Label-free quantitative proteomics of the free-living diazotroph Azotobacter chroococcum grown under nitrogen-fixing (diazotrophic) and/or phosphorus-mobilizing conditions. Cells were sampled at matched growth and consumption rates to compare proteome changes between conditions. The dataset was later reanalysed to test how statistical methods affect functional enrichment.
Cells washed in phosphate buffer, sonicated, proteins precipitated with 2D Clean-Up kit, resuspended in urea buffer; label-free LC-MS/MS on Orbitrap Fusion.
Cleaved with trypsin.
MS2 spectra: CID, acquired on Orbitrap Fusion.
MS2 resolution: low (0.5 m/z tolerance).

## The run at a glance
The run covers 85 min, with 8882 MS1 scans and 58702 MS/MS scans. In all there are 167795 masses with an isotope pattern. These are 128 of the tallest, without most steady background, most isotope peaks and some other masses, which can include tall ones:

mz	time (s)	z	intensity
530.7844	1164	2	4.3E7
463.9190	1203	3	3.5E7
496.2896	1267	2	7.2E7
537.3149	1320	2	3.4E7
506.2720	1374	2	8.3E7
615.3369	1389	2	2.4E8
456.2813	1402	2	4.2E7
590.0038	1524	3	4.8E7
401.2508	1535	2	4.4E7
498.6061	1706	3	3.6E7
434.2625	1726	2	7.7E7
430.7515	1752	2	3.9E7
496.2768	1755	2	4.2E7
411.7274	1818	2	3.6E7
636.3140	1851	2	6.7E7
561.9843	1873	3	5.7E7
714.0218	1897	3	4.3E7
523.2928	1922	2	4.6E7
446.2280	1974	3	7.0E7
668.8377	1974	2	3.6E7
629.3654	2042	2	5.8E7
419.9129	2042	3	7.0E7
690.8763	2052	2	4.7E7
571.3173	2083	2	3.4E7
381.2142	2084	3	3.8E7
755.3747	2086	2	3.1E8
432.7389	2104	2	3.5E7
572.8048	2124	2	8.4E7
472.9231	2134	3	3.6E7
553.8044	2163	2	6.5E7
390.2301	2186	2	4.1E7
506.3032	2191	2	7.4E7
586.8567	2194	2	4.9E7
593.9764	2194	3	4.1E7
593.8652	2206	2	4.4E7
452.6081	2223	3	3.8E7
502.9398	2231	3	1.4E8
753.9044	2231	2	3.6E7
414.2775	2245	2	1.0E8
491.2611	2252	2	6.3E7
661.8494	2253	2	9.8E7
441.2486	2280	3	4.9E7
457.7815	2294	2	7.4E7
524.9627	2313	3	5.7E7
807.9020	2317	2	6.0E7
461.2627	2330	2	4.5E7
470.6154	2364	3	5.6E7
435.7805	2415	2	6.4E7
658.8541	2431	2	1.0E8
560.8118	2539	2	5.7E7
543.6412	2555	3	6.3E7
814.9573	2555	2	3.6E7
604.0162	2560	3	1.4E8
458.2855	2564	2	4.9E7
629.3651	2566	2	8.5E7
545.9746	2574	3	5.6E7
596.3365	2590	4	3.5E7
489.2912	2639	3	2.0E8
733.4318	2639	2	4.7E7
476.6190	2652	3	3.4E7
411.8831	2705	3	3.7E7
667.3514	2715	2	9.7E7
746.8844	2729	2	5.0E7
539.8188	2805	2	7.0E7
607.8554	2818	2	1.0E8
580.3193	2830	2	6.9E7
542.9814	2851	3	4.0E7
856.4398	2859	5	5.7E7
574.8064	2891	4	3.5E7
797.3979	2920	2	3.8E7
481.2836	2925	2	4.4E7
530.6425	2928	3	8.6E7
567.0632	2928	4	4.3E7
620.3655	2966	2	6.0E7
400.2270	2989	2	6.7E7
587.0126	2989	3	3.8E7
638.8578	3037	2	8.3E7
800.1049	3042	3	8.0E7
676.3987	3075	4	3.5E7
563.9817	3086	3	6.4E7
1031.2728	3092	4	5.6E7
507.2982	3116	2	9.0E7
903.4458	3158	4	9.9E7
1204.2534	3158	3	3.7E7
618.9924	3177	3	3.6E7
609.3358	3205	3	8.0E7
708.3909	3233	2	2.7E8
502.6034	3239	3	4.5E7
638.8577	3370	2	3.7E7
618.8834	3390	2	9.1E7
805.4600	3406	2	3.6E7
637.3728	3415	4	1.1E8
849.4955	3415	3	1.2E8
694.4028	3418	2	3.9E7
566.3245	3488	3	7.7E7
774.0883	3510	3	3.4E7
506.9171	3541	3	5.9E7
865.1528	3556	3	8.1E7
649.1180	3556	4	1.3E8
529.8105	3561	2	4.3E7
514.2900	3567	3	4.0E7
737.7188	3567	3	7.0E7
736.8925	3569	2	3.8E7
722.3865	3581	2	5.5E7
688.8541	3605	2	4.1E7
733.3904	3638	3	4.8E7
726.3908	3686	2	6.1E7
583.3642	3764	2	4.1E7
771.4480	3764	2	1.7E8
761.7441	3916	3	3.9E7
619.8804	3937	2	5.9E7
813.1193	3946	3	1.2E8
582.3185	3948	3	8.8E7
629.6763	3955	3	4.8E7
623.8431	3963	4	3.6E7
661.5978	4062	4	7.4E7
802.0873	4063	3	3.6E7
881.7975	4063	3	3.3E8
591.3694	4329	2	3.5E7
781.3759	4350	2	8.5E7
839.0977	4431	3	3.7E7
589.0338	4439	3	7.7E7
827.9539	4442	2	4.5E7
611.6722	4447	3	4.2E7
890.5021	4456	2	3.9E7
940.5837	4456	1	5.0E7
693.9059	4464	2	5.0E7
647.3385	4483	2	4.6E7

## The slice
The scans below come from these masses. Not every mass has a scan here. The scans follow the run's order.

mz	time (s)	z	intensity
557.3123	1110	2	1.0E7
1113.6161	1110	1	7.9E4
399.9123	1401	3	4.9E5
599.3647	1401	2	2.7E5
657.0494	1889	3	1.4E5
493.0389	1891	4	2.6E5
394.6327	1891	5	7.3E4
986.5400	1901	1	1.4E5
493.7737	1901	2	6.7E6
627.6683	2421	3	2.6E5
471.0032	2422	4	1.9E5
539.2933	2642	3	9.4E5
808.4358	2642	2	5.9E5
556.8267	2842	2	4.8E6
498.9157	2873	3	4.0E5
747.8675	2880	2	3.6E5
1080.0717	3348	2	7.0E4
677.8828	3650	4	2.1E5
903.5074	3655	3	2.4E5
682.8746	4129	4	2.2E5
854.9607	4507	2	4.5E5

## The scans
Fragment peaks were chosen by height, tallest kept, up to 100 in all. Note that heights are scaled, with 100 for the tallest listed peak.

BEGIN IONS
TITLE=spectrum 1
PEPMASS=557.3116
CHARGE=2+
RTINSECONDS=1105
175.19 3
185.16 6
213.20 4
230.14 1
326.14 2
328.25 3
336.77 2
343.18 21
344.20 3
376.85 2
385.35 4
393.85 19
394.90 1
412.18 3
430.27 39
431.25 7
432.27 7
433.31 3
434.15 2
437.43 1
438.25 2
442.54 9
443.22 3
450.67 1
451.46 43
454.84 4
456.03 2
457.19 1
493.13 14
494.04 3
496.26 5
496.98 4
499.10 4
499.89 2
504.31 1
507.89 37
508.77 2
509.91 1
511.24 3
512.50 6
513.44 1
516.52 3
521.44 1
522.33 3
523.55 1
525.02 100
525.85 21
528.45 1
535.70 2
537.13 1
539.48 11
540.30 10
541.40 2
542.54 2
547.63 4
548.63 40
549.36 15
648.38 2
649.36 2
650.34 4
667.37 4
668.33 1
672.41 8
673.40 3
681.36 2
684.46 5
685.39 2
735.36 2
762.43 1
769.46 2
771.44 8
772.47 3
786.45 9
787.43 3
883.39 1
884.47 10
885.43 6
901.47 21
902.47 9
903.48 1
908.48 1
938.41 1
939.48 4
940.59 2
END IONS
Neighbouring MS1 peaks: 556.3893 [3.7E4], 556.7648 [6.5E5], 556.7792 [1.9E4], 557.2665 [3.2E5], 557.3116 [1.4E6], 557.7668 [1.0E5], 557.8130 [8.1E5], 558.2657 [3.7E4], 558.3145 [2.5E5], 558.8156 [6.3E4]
Top candidate: VLDNNKSPAR - 0.99
Peaks accounted for: 451.46: y8^2, 548.63: precursor-H2O^2, 430.27: y4, 507.89: y9^2, 343.18: y3, 901.47: y8, 393.85: y7^2, 884.47: y8-NH3, 786.45: y7, 902.47: y8 isotope, 771.44: b7, 672.41: y6, 431.25: y4 isotope, 185.16: a2, 885.43: y8-NH3 isotope, 684.46: b6, 667.37: b6-NH3, 213.20: b2, 939.48: b9, 328.25: b3, 175.19: y1, 787.43: y7 isotope, 673.40: y6 isotope, 412.18: y4-H2O, 772.47: b7 isotope, 769.46: y7-NH3, 940.59: b9 isotope, 685.39: b6 isotope, 668.33: b6-NH3 isotope

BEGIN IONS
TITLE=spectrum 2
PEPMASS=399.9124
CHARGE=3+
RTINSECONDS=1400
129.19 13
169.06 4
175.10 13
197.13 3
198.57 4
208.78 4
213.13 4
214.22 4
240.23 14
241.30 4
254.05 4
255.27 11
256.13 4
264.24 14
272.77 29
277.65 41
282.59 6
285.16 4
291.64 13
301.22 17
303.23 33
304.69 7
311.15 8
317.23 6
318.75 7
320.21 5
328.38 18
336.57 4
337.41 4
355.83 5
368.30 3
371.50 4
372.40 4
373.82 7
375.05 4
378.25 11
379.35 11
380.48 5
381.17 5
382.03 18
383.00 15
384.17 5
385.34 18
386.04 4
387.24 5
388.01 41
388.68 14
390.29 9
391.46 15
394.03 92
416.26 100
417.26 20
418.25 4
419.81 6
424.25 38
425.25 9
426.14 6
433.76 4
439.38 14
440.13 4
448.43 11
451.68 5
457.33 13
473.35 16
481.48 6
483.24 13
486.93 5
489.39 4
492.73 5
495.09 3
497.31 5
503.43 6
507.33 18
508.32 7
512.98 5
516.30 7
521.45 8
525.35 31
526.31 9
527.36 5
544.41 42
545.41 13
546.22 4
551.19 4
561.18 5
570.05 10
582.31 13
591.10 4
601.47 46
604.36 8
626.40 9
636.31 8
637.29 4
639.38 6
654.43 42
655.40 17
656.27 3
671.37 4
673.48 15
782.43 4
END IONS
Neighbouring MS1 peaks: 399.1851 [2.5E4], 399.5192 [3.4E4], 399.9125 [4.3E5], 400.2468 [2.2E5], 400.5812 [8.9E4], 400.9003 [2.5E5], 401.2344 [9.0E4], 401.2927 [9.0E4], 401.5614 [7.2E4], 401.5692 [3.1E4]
Top candidate: RGPLTEKLQR - 0.99
Peaks accounted for: 416.26: y3, 394.03: precursor-H2O^3, 654.43: b6, 544.41: y4, 388.01: y6^2, 424.25: b4, 303.23: y2, 525.35: b5, 272.77: y4^2, 417.26: y3 isotope, 507.33: b5-H2O, 655.40: b6 isotope, 673.48: y5, 439.38: b8-H2O^2, 129.19: a1, 545.41: y4 isotope, 175.10: y1, 448.43: b8^2, 526.31: b5 isotope, 425.25: b4 isotope, 521.45: y9^2, 311.15: b3, 782.43: b7, 214.22: b2, 197.13: b2-NH3

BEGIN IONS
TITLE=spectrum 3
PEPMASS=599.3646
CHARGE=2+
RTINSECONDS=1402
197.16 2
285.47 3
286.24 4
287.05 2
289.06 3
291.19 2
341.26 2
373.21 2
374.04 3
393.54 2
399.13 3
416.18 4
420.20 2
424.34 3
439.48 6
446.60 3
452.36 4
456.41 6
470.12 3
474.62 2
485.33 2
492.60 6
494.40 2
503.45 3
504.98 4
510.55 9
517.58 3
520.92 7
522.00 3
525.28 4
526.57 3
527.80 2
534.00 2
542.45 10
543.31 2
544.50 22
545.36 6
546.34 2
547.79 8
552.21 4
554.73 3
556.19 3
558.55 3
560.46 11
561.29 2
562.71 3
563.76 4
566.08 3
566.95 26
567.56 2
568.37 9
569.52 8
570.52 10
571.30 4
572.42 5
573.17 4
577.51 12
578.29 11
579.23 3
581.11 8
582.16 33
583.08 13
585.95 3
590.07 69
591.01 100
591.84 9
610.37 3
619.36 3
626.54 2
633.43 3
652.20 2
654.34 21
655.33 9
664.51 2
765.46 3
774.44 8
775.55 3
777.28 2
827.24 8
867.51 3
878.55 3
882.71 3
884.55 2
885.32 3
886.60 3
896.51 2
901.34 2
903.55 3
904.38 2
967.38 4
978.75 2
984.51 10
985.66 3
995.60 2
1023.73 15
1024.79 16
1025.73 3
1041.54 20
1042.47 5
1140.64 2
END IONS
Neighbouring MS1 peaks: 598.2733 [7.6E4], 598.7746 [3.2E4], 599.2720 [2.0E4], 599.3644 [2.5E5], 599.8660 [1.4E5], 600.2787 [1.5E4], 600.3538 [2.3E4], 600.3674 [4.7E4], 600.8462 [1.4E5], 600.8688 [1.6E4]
The same neutral mass as scan 2, in a different charge state and at about the same time. Shared peaks include scan 2's b4, b5, b6, y3 and y4.
Top candidate: RGPLTEKLQR - 0.98
Peaks accounted for: 590.07: precursor-H2O^2, 544.50: y4, 654.34: b6, 1041.54: y9, 1023.73: b9, 984.51: y8, 655.33: b6 isotope, 774.44: y6, 545.36: y4 isotope, 1042.47: y9 isotope, 525.28: b5, 416.18: y3, 985.66: y8 isotope, 424.34: b4, 765.46: b7-NH3, 775.55: y6 isotope, 878.55: b8-NH3, 197.16: b2-NH3

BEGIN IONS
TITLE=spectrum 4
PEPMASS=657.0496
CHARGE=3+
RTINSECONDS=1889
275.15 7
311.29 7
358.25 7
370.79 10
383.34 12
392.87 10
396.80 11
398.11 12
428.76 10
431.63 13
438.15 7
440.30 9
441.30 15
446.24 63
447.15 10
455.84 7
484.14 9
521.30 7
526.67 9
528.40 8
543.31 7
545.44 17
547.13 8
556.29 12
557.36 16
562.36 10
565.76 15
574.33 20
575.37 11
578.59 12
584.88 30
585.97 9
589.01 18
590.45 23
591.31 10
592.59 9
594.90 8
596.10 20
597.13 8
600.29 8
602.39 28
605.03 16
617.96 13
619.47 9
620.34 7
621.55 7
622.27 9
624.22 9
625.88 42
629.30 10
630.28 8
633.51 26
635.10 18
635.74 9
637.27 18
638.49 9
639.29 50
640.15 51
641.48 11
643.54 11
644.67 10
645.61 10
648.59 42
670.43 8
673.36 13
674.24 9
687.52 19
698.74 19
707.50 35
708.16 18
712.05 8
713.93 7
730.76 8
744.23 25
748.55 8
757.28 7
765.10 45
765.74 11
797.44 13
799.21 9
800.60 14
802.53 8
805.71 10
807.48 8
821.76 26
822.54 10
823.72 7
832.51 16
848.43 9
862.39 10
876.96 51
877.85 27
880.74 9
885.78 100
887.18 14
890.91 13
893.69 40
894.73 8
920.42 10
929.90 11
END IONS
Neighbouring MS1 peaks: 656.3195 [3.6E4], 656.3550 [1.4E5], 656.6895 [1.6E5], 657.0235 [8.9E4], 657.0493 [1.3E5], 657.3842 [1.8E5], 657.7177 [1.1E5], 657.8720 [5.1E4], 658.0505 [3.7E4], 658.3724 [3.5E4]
Top candidate: AKQIDKIQLEEVKPSSR - 0.99
Peaks accounted for: 885.78: y15^2, 446.24: y4, 765.10: y13^2, 648.59: b11^2, 707.50: y12^2, 821.76: y14^2, 574.33: y5, 441.30: b4, 797.44: b7, 673.36: y6, 556.29: b5 or y5-H2O, 643.54: y11^2, 447.15: y4 isotope, 802.53: y7

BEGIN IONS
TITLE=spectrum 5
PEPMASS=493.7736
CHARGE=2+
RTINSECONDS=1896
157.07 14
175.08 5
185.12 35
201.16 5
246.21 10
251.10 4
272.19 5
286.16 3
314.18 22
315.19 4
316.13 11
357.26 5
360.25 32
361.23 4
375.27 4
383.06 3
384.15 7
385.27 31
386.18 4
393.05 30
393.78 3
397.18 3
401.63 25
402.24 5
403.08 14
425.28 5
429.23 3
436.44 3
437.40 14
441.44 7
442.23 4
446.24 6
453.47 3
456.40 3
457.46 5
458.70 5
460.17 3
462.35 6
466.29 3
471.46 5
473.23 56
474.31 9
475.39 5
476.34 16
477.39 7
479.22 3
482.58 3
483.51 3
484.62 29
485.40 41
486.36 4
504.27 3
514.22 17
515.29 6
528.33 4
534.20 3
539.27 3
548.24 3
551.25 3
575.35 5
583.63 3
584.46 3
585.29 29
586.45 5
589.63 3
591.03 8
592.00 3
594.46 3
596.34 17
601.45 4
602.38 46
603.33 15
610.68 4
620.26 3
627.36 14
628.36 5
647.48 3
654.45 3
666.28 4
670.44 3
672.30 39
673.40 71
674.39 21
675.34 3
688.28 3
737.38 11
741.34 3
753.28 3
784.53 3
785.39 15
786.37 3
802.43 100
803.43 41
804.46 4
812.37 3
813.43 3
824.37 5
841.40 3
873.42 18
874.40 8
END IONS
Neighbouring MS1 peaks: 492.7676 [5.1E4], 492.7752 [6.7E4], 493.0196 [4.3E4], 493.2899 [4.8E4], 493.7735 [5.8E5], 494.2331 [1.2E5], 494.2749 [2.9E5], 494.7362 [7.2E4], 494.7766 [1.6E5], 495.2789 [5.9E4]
Top candidate: IAEAELNAR - 0.99
Peaks accounted for: 802.43: y7, 673.40: y6, 473.23: y4, 602.38: y5, 803.43: y7 isotope, 185.12: b2, 360.25: y3, 385.27: b4, 484.62: precursor-H2O^2, 585.29: y5-NH3, 401.63: y7^2, 314.18: b3, 674.39: y6 isotope, 873.42: y8, 514.22: b5, 785.39: y7-NH3, 603.33: y5 isotope, 627.36: b6, 157.07: a2 or y1-H2O, 437.40: y8^2, 246.21: y2, 474.31: y4 isotope, 874.40: y8 isotope, 515.29: b5 isotope, 628.36: b6 isotope, 175.08: y1, 586.45: y5-NH3 isotope, 386.18: b4 isotope, 361.23: y3 isotope, 286.16: a3, 741.34: b7, 812.37: b8, 786.37: y7-NH3 isotope

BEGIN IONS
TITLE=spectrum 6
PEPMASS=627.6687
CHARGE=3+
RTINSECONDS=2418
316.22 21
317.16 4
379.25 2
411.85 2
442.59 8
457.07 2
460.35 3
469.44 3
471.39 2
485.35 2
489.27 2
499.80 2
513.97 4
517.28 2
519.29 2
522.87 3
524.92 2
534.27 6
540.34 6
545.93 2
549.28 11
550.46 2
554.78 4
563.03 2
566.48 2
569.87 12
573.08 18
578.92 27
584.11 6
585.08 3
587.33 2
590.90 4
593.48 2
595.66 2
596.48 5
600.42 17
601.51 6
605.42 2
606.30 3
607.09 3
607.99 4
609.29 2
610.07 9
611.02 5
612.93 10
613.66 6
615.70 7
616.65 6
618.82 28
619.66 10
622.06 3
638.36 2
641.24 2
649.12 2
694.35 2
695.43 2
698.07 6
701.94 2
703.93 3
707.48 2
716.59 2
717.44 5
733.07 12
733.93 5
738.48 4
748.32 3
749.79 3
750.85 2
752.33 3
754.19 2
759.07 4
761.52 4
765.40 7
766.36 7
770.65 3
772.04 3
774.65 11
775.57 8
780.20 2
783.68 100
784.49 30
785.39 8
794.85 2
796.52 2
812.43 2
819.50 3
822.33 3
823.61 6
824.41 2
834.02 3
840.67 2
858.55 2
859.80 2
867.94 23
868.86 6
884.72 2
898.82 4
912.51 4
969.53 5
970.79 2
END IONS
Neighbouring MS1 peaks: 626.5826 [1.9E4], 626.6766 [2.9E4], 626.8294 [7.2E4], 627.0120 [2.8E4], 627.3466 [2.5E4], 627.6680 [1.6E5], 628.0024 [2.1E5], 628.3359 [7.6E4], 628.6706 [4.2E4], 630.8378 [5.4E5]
Top candidate: FADRFGAFGKKPAATPAE - 0.99
Peaks accounted for: 783.68: b15^2, 578.92: y17^3 or b17^3, 867.94: y17^2 or b17^2, 316.22: y3, 733.07: b14^2, 774.65: y15^2 or b15-H2O^2, 765.40: b7, 694.35: b6

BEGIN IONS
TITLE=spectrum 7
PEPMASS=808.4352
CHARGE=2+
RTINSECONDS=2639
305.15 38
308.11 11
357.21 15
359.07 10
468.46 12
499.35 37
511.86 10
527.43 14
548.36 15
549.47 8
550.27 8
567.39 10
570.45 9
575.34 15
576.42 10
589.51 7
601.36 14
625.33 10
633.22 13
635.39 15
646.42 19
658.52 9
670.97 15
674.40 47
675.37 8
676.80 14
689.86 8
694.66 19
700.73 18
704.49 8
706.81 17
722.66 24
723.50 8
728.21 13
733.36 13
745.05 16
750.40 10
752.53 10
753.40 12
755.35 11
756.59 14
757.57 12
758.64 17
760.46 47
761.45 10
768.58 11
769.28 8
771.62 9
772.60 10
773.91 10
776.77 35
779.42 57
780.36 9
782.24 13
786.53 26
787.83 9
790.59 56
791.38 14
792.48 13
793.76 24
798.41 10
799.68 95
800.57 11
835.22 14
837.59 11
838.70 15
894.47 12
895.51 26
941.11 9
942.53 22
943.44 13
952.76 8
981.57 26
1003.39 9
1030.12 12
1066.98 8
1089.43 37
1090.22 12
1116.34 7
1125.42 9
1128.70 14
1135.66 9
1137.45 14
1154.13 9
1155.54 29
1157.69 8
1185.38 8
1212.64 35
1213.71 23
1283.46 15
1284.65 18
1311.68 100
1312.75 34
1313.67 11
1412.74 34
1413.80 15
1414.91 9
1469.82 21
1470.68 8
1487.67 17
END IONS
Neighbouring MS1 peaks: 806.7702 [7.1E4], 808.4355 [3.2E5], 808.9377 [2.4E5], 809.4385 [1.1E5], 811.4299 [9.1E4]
Top candidate: SRIGIFYGSSSGVTGK - 0.99
Peaks accounted for: 1311.68: b13, 799.68: precursor-H2O^2, 779.42: y9, 674.40: b6, 305.15: y3, 1089.43: y11, 499.35: a5, 1212.64: b12, 1312.75: b13 isotope, 1412.74: b14, 1155.54: b11, 981.57: b9, 1213.71: b12 isotope, 942.53: y10, 1469.82: b15, 646.42: a6, 357.21: b3, 548.36: y6, 1413.80: b14 isotope, 635.39: y7, 527.43: b5, 943.44: y10 isotope, 894.47: b8, 837.59: b7, 780.36: y9 isotope, 1470.68: b15 isotope, 675.37: b6 isotope, 704.49: y8-H2O

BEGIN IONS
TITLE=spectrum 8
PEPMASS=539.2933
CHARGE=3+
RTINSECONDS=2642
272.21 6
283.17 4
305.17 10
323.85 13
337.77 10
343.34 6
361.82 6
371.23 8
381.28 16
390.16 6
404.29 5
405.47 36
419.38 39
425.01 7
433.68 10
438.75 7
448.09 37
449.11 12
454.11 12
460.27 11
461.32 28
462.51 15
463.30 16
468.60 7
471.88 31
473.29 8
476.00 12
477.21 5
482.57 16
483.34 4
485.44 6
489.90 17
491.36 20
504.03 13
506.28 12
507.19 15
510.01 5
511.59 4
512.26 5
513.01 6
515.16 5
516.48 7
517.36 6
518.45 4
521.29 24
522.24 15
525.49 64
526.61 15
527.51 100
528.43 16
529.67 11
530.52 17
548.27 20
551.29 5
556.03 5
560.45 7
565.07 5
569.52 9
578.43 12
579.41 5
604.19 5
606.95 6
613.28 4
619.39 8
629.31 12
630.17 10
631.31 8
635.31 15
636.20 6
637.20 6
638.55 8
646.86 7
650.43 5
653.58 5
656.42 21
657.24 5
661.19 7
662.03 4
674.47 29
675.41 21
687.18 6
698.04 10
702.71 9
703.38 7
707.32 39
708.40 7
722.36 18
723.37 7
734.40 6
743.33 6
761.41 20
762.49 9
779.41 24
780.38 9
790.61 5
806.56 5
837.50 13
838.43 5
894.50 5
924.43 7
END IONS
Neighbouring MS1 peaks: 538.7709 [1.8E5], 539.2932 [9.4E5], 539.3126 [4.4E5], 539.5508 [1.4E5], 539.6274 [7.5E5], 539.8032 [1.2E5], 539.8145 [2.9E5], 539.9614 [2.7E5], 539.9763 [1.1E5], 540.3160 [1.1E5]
The same neutral mass as scan 7, in a different charge state and at about the same time. Shared peaks include that scan's b5, b6, b7, b8, y3, y6, y7 and y9.
Top candidate: SRIGIFYGSSSGVTGK - 0.99
Peaks accounted for: 527.51: b5, 419.38: b7^2, 707.32: b14^2, 448.09: b8^2, 471.88: y10^2, 674.47: b6, 461.32: y5, 779.41: y9, 656.42: b6-H2O or b13^2, 548.27: y6, 491.36: b9^2, 722.36: y8, 528.43: b5 isotope, 635.31: y7, 837.50: b7, 578.43: b11^2, 305.17: y3, 698.04: b14-H2O^2, 337.77: b6^2, 780.38: y9 isotope, 723.37: y8 isotope, 361.82: y8^2, 636.20: y7 isotope, 404.29: y4, 838.43: b7 isotope, 894.50: b8

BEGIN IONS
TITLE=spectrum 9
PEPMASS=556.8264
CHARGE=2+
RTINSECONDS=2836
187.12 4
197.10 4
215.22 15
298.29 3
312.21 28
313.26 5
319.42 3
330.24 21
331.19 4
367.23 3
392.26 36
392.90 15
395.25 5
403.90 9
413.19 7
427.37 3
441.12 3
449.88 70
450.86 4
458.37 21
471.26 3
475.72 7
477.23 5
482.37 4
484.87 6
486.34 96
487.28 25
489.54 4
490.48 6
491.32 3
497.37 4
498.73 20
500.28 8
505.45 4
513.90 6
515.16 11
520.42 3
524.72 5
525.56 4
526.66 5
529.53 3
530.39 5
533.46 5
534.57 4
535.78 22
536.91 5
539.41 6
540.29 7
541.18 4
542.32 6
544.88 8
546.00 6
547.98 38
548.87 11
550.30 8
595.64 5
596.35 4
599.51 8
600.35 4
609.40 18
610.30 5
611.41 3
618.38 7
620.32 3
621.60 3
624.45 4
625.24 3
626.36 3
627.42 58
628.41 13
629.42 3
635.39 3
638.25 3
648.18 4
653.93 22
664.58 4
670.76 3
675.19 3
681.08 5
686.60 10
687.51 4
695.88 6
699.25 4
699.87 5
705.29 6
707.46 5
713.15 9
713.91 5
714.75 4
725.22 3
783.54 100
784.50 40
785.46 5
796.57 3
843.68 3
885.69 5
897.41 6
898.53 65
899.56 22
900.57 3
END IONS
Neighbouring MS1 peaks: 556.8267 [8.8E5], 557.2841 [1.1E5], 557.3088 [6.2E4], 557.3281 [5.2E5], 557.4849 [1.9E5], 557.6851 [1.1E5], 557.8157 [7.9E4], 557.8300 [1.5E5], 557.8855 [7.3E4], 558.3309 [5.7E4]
Top candidate: LTDPSIPITR - 0.99
Peaks accounted for: 783.54: y7, 486.34: y4, 449.88: y8^2, 898.53: y8, 627.42: b6, 784.50: y7 isotope, 547.98: precursor-H2O^2, 392.26: y7^2, 312.21: b3-H2O, 487.28: y4 isotope, 899.56: y8 isotope, 330.24: b3, 609.40: b6-H2O, 215.22: b2, 628.41: b6 isotope, 686.60: y6, 500.28: y9^2, 610.30: b6-H2O isotope, 687.51: y6 isotope, 197.10: b2-H2O, 427.37: b4

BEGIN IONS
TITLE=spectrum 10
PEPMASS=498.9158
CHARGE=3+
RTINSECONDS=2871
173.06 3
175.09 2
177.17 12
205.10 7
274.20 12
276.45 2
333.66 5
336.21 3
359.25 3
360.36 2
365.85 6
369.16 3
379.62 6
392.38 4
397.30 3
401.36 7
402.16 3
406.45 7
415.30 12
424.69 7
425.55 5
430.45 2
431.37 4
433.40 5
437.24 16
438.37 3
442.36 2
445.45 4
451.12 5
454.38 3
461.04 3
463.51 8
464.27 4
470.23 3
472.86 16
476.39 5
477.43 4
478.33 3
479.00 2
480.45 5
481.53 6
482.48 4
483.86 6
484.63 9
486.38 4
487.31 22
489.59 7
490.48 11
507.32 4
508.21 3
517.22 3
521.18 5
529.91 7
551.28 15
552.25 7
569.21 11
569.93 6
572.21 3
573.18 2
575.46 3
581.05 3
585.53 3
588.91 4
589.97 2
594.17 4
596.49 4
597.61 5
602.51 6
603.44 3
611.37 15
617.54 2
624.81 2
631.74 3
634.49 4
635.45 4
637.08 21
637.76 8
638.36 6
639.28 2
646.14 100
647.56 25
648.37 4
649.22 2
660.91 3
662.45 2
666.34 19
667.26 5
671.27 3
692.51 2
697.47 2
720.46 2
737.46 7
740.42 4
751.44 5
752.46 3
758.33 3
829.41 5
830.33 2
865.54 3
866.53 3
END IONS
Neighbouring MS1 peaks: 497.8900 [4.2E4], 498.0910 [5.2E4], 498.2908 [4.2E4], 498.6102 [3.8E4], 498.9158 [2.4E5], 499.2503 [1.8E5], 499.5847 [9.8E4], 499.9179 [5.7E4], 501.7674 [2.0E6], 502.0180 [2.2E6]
Top candidate: GFFRYSADNYVR - 0.99
Peaks accounted for: 646.14: y10^2, 666.34: y5, 437.24: y3, 472.86: b8^2, 551.28: y4, 611.37: b10^2, 415.30: b7^2, 177.17: a2, 274.20: y2, 205.10: b2, 737.46: y6, 552.25: y4 isotope, 829.41: b7, 667.26: y5 isotope, 671.27: b5, 758.33: b6, 438.37: y3 isotope, 175.09: y1, 830.33: b7 isotope

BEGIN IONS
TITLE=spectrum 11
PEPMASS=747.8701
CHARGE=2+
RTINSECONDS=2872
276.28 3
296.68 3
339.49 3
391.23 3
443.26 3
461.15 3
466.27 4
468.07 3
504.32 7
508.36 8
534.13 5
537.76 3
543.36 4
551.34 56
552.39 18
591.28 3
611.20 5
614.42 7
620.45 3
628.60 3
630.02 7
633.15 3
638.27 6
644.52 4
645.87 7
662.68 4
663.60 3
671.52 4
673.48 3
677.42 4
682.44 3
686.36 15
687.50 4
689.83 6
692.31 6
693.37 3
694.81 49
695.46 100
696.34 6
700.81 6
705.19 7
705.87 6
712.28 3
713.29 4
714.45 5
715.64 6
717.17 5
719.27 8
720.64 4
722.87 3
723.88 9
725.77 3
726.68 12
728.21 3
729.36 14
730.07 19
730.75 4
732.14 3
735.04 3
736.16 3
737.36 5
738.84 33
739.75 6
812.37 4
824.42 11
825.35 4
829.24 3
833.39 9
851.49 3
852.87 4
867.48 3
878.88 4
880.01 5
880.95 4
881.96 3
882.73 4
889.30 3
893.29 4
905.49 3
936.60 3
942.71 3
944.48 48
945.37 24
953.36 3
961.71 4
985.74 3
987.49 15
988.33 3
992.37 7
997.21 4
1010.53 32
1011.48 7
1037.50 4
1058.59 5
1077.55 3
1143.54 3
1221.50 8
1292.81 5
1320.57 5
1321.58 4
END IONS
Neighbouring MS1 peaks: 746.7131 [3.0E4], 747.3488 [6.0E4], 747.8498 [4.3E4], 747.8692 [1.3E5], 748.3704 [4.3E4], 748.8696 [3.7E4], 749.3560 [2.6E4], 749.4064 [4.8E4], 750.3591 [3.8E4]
The same neutral mass as scan 10, at another charge and at about the same time. The peaks in common include that scan's b5, y4 and y6.
Top candidate: GFFRYSADNYVR - 0.99
Peaks accounted for: 551.34: y4, 944.48: b8, 738.84: precursor-H2O^2, 945.37: b8 isotope, 552.39: y4 isotope, 987.49: y8, 824.42: y7, 508.36: b4, 1221.50: b10, 1058.59: b9, 1320.57: b11, 737.36: y6, 825.35: y7 isotope, 1321.58: b11 isotope, 812.37: b7-NH3, 671.52: b5, 988.33: y8 isotope, 1143.54: y9

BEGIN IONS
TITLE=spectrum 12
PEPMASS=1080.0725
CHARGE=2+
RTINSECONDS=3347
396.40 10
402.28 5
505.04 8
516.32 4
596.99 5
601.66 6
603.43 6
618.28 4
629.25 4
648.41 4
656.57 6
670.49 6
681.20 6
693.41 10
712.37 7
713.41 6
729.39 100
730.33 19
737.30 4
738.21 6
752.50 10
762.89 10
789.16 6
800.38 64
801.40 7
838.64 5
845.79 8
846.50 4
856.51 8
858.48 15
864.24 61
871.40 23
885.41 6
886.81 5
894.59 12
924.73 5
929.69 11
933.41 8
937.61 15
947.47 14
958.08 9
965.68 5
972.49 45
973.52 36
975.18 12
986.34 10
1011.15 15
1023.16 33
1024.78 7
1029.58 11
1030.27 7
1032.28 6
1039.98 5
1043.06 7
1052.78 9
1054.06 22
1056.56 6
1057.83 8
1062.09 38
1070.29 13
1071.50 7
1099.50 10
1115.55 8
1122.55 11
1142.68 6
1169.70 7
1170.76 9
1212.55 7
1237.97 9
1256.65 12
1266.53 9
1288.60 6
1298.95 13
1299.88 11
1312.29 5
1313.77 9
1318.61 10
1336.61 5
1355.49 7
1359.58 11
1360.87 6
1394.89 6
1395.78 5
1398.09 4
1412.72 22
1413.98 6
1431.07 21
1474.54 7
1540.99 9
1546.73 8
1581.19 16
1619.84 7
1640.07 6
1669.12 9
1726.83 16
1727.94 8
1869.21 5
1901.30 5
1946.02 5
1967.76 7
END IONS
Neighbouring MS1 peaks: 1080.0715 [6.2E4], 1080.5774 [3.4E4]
Top candidate: LTAFPSTQGNAVTAAPEQSLR - 0.99
Peaks accounted for: 729.39: y6, 800.38: y7, 864.24: y17^2, 972.49: y9, 871.40: y8, 1412.72: b15-H2O, 730.33: y6 isotope, 1726.83: y17, 937.61: y18^2, 1256.65: y12, 1359.58: b14, 762.89: y15-H2O^2, 1313.77: y13, 1727.94: y17 isotope, 801.40: y7 isotope, 1169.70: b12-H2O, 1288.60: b13, 1142.68: y11, 885.41: b9-H2O, 846.50: b8

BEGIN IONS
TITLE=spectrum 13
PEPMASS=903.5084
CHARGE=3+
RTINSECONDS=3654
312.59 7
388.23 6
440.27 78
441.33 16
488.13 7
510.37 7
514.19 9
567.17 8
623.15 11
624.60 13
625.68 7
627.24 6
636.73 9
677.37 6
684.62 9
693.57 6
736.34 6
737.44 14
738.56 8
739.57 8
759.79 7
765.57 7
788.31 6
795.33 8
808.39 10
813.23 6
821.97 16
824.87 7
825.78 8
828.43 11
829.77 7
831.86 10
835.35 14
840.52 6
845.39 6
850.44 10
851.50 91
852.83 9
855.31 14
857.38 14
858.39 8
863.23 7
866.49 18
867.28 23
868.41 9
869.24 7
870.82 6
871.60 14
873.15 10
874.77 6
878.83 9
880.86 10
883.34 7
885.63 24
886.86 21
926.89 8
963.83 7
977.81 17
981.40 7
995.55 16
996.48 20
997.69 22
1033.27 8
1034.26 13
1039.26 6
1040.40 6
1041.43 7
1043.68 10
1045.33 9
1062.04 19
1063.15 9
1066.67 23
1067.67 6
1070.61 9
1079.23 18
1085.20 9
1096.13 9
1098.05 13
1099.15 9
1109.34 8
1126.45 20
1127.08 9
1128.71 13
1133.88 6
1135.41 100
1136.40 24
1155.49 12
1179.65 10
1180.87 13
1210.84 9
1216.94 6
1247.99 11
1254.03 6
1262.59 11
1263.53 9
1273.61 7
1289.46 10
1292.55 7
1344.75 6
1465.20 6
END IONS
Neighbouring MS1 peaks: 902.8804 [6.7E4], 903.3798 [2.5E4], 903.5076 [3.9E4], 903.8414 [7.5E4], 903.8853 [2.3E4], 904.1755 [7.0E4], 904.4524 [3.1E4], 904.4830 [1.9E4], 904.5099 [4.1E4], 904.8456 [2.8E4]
Top candidate: GKTLDEAETIKNTQIAEELALPPVK - 0.99
Peaks accounted for: 1135.41: b21^2, 440.27: y4, 1066.67: y10, 997.69: y18^2, 866.49: y8, 821.97: b15^2 or b23^3, 441.33: y4 isotope, 995.55: y9, 857.38: b16^2, 737.44: y7, 1098.05: y20^2, 1179.65: y11, 808.39: y22^3, 1033.27: y19^2, 738.56: y7 isotope, 1041.43: b10-NH3, 765.57: b14^2, 1067.67: y10 isotope, 627.24: b6-NH3

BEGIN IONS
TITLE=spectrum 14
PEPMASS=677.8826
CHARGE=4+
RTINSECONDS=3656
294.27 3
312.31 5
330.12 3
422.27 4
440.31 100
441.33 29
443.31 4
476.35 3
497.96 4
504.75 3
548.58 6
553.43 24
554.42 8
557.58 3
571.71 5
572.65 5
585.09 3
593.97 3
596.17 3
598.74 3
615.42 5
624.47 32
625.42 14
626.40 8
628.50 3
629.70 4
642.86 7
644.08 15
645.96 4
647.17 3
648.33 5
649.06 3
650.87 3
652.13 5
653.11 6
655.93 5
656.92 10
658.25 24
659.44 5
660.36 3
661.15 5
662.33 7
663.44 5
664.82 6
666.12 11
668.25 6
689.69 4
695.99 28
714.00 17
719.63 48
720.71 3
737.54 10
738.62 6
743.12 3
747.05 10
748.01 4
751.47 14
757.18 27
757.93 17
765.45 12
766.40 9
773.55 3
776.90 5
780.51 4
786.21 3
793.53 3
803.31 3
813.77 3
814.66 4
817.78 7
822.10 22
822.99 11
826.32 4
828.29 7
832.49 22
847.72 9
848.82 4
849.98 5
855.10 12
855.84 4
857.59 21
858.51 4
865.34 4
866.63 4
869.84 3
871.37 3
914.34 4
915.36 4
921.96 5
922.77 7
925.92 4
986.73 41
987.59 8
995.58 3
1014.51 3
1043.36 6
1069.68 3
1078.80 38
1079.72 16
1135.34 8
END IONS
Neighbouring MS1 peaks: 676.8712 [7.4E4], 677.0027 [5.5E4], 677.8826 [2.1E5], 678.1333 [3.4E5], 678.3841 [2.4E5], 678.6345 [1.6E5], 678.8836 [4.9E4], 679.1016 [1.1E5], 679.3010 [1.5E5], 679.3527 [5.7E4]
The same neutral mass as scan 13, in a different charge state and at about the same time. The peaks in common include scan 13's b14^2, b16^2, y4, y7, y8 and y9.
Top candidate: GKTLDEAETIKNTQIAEELALPPVK - 0.99
Peaks accounted for: 440.31: y4, 719.63: b20^3 or y7-H2O, 986.73: b18^2, 1078.80: b20^2, 624.47: y6, 441.33: y4 isotope, 695.99: b19^3 or y13-H2O^2, 553.43: y5, 658.25: b18^3, 822.10: b15^2 or b23^3, 857.59: b16^2, 625.42: y6 isotope, 765.45: b14^2, 855.10: b24^3, 737.54: y7, 554.42: y5 isotope, 738.62: y7 isotope, 866.63: y8, 995.58: y9

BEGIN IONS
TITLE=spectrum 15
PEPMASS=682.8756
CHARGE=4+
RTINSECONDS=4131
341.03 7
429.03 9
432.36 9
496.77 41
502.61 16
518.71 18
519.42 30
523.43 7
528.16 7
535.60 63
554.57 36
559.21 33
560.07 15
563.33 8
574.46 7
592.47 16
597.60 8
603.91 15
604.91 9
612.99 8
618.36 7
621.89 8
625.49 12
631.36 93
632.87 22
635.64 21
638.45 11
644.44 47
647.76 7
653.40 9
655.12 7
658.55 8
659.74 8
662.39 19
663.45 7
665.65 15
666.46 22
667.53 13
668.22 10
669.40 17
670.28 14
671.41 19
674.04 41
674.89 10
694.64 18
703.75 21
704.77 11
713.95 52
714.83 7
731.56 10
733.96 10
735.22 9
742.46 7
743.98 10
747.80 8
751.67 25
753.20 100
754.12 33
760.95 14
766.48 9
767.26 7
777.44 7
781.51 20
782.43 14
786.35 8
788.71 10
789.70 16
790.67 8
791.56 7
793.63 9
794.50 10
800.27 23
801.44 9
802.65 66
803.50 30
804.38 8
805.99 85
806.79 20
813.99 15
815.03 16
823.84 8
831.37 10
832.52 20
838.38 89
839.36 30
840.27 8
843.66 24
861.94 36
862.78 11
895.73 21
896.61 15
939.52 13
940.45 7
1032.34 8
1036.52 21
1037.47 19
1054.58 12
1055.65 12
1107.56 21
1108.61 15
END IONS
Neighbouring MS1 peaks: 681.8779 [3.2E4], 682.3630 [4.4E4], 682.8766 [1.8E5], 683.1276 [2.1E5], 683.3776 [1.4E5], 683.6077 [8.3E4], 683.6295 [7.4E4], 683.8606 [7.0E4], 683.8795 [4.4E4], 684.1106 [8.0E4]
Top candidate: TSKLEQLKQFTTVVADTGDFSTLAK - 0.99
Peaks accounted for: 753.20: b13^2, 631.36: b17^3, 838.38: y8, 802.65: b14^2, 535.60: b14^3, 559.21: b5 or b15^3, 519.42: y5, 839.36: y8 isotope, 800.27: b7 or b22^3, 666.46: y6, 895.73: b16^2, 781.51: y7, 662.39: y13^2, 939.52: y9, 1054.58: y10, 432.36: y4, 1032.34: b19^2, 612.99: y12^2, 563.33: y11^2, 940.45: y9 isotope

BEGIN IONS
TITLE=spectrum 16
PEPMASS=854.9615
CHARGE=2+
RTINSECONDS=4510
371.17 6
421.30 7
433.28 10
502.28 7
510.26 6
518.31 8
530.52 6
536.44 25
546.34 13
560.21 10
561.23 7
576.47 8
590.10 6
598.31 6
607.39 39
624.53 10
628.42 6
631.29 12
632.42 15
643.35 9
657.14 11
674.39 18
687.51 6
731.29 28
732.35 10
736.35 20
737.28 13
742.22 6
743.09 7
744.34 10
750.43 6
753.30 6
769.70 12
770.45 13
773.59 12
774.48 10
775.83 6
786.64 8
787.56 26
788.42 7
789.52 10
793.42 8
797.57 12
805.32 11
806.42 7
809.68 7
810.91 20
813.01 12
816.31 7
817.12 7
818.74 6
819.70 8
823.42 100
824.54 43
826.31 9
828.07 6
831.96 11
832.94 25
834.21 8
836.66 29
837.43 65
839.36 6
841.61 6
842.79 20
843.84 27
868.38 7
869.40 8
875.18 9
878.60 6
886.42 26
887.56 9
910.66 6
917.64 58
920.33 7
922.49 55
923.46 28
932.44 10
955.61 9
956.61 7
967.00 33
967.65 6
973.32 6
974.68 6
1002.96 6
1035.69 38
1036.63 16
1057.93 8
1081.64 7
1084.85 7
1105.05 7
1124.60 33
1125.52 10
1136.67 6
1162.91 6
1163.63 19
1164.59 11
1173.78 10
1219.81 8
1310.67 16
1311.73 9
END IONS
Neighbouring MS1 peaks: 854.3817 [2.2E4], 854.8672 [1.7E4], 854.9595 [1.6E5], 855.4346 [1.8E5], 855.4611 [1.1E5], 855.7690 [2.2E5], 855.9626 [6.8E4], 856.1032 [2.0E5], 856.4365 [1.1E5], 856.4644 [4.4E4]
Top candidate: IGDLFQLVSEADFVR - 0.99
Peaks accounted for: 823.42: y7, 922.49: y8, 824.54: y7 isotope, 607.39: y5, 1035.69: y9, 923.46: y8 isotope, 886.42: b8, 787.56: b7, 536.44: y4, 736.35: y6, 1163.63: y10, 674.39: b6, 1310.67: y11, 1036.63: y9 isotope, 546.34: b5, 770.45: b7-NH3, 1164.59: y10 isotope, 1173.78: b11, 887.56: b8 isotope, 955.61: b9-H2O, 1311.73: y11 isotope, 421.30: y3, 788.42: b7 isotope, 371.17: a4

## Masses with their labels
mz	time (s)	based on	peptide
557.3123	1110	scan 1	VLDNNKSPAR
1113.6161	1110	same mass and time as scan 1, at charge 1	VLDNNKSPAR
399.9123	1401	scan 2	RGPLTEKLQR
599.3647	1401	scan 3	RGPLTEKLQR
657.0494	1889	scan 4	AKQIDKIQLEEVKPSSR
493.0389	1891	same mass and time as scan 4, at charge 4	AKQIDKIQLEEVKPSSR
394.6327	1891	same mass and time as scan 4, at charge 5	AKQIDKIQLEEVKPSSR
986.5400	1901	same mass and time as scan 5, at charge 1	IAEAELNAR
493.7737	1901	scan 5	IAEAELNAR
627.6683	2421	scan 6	FADRFGAFGKKPAATPAE
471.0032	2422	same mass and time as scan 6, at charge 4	FADRFGAFGKKPAATPAE
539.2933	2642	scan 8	SRIGIFYGSSSGVTGK
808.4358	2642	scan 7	SRIGIFYGSSSGVTGK
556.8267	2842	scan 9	LTDPSIPITR
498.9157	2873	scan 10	GFFRYSADNYVR
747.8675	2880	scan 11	GFFRYSADNYVR
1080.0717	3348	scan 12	LTAFPSTQGNAVTAAPEQSLR
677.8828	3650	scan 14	GKTLDEAETIKNTQIAEELALPPVK
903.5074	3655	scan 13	GKTLDEAETIKNTQIAEELALPPVK
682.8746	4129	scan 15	TSKLEQLKQFTTVVADTGDFSTLAK
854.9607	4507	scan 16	IGDLFQLVSEADFVR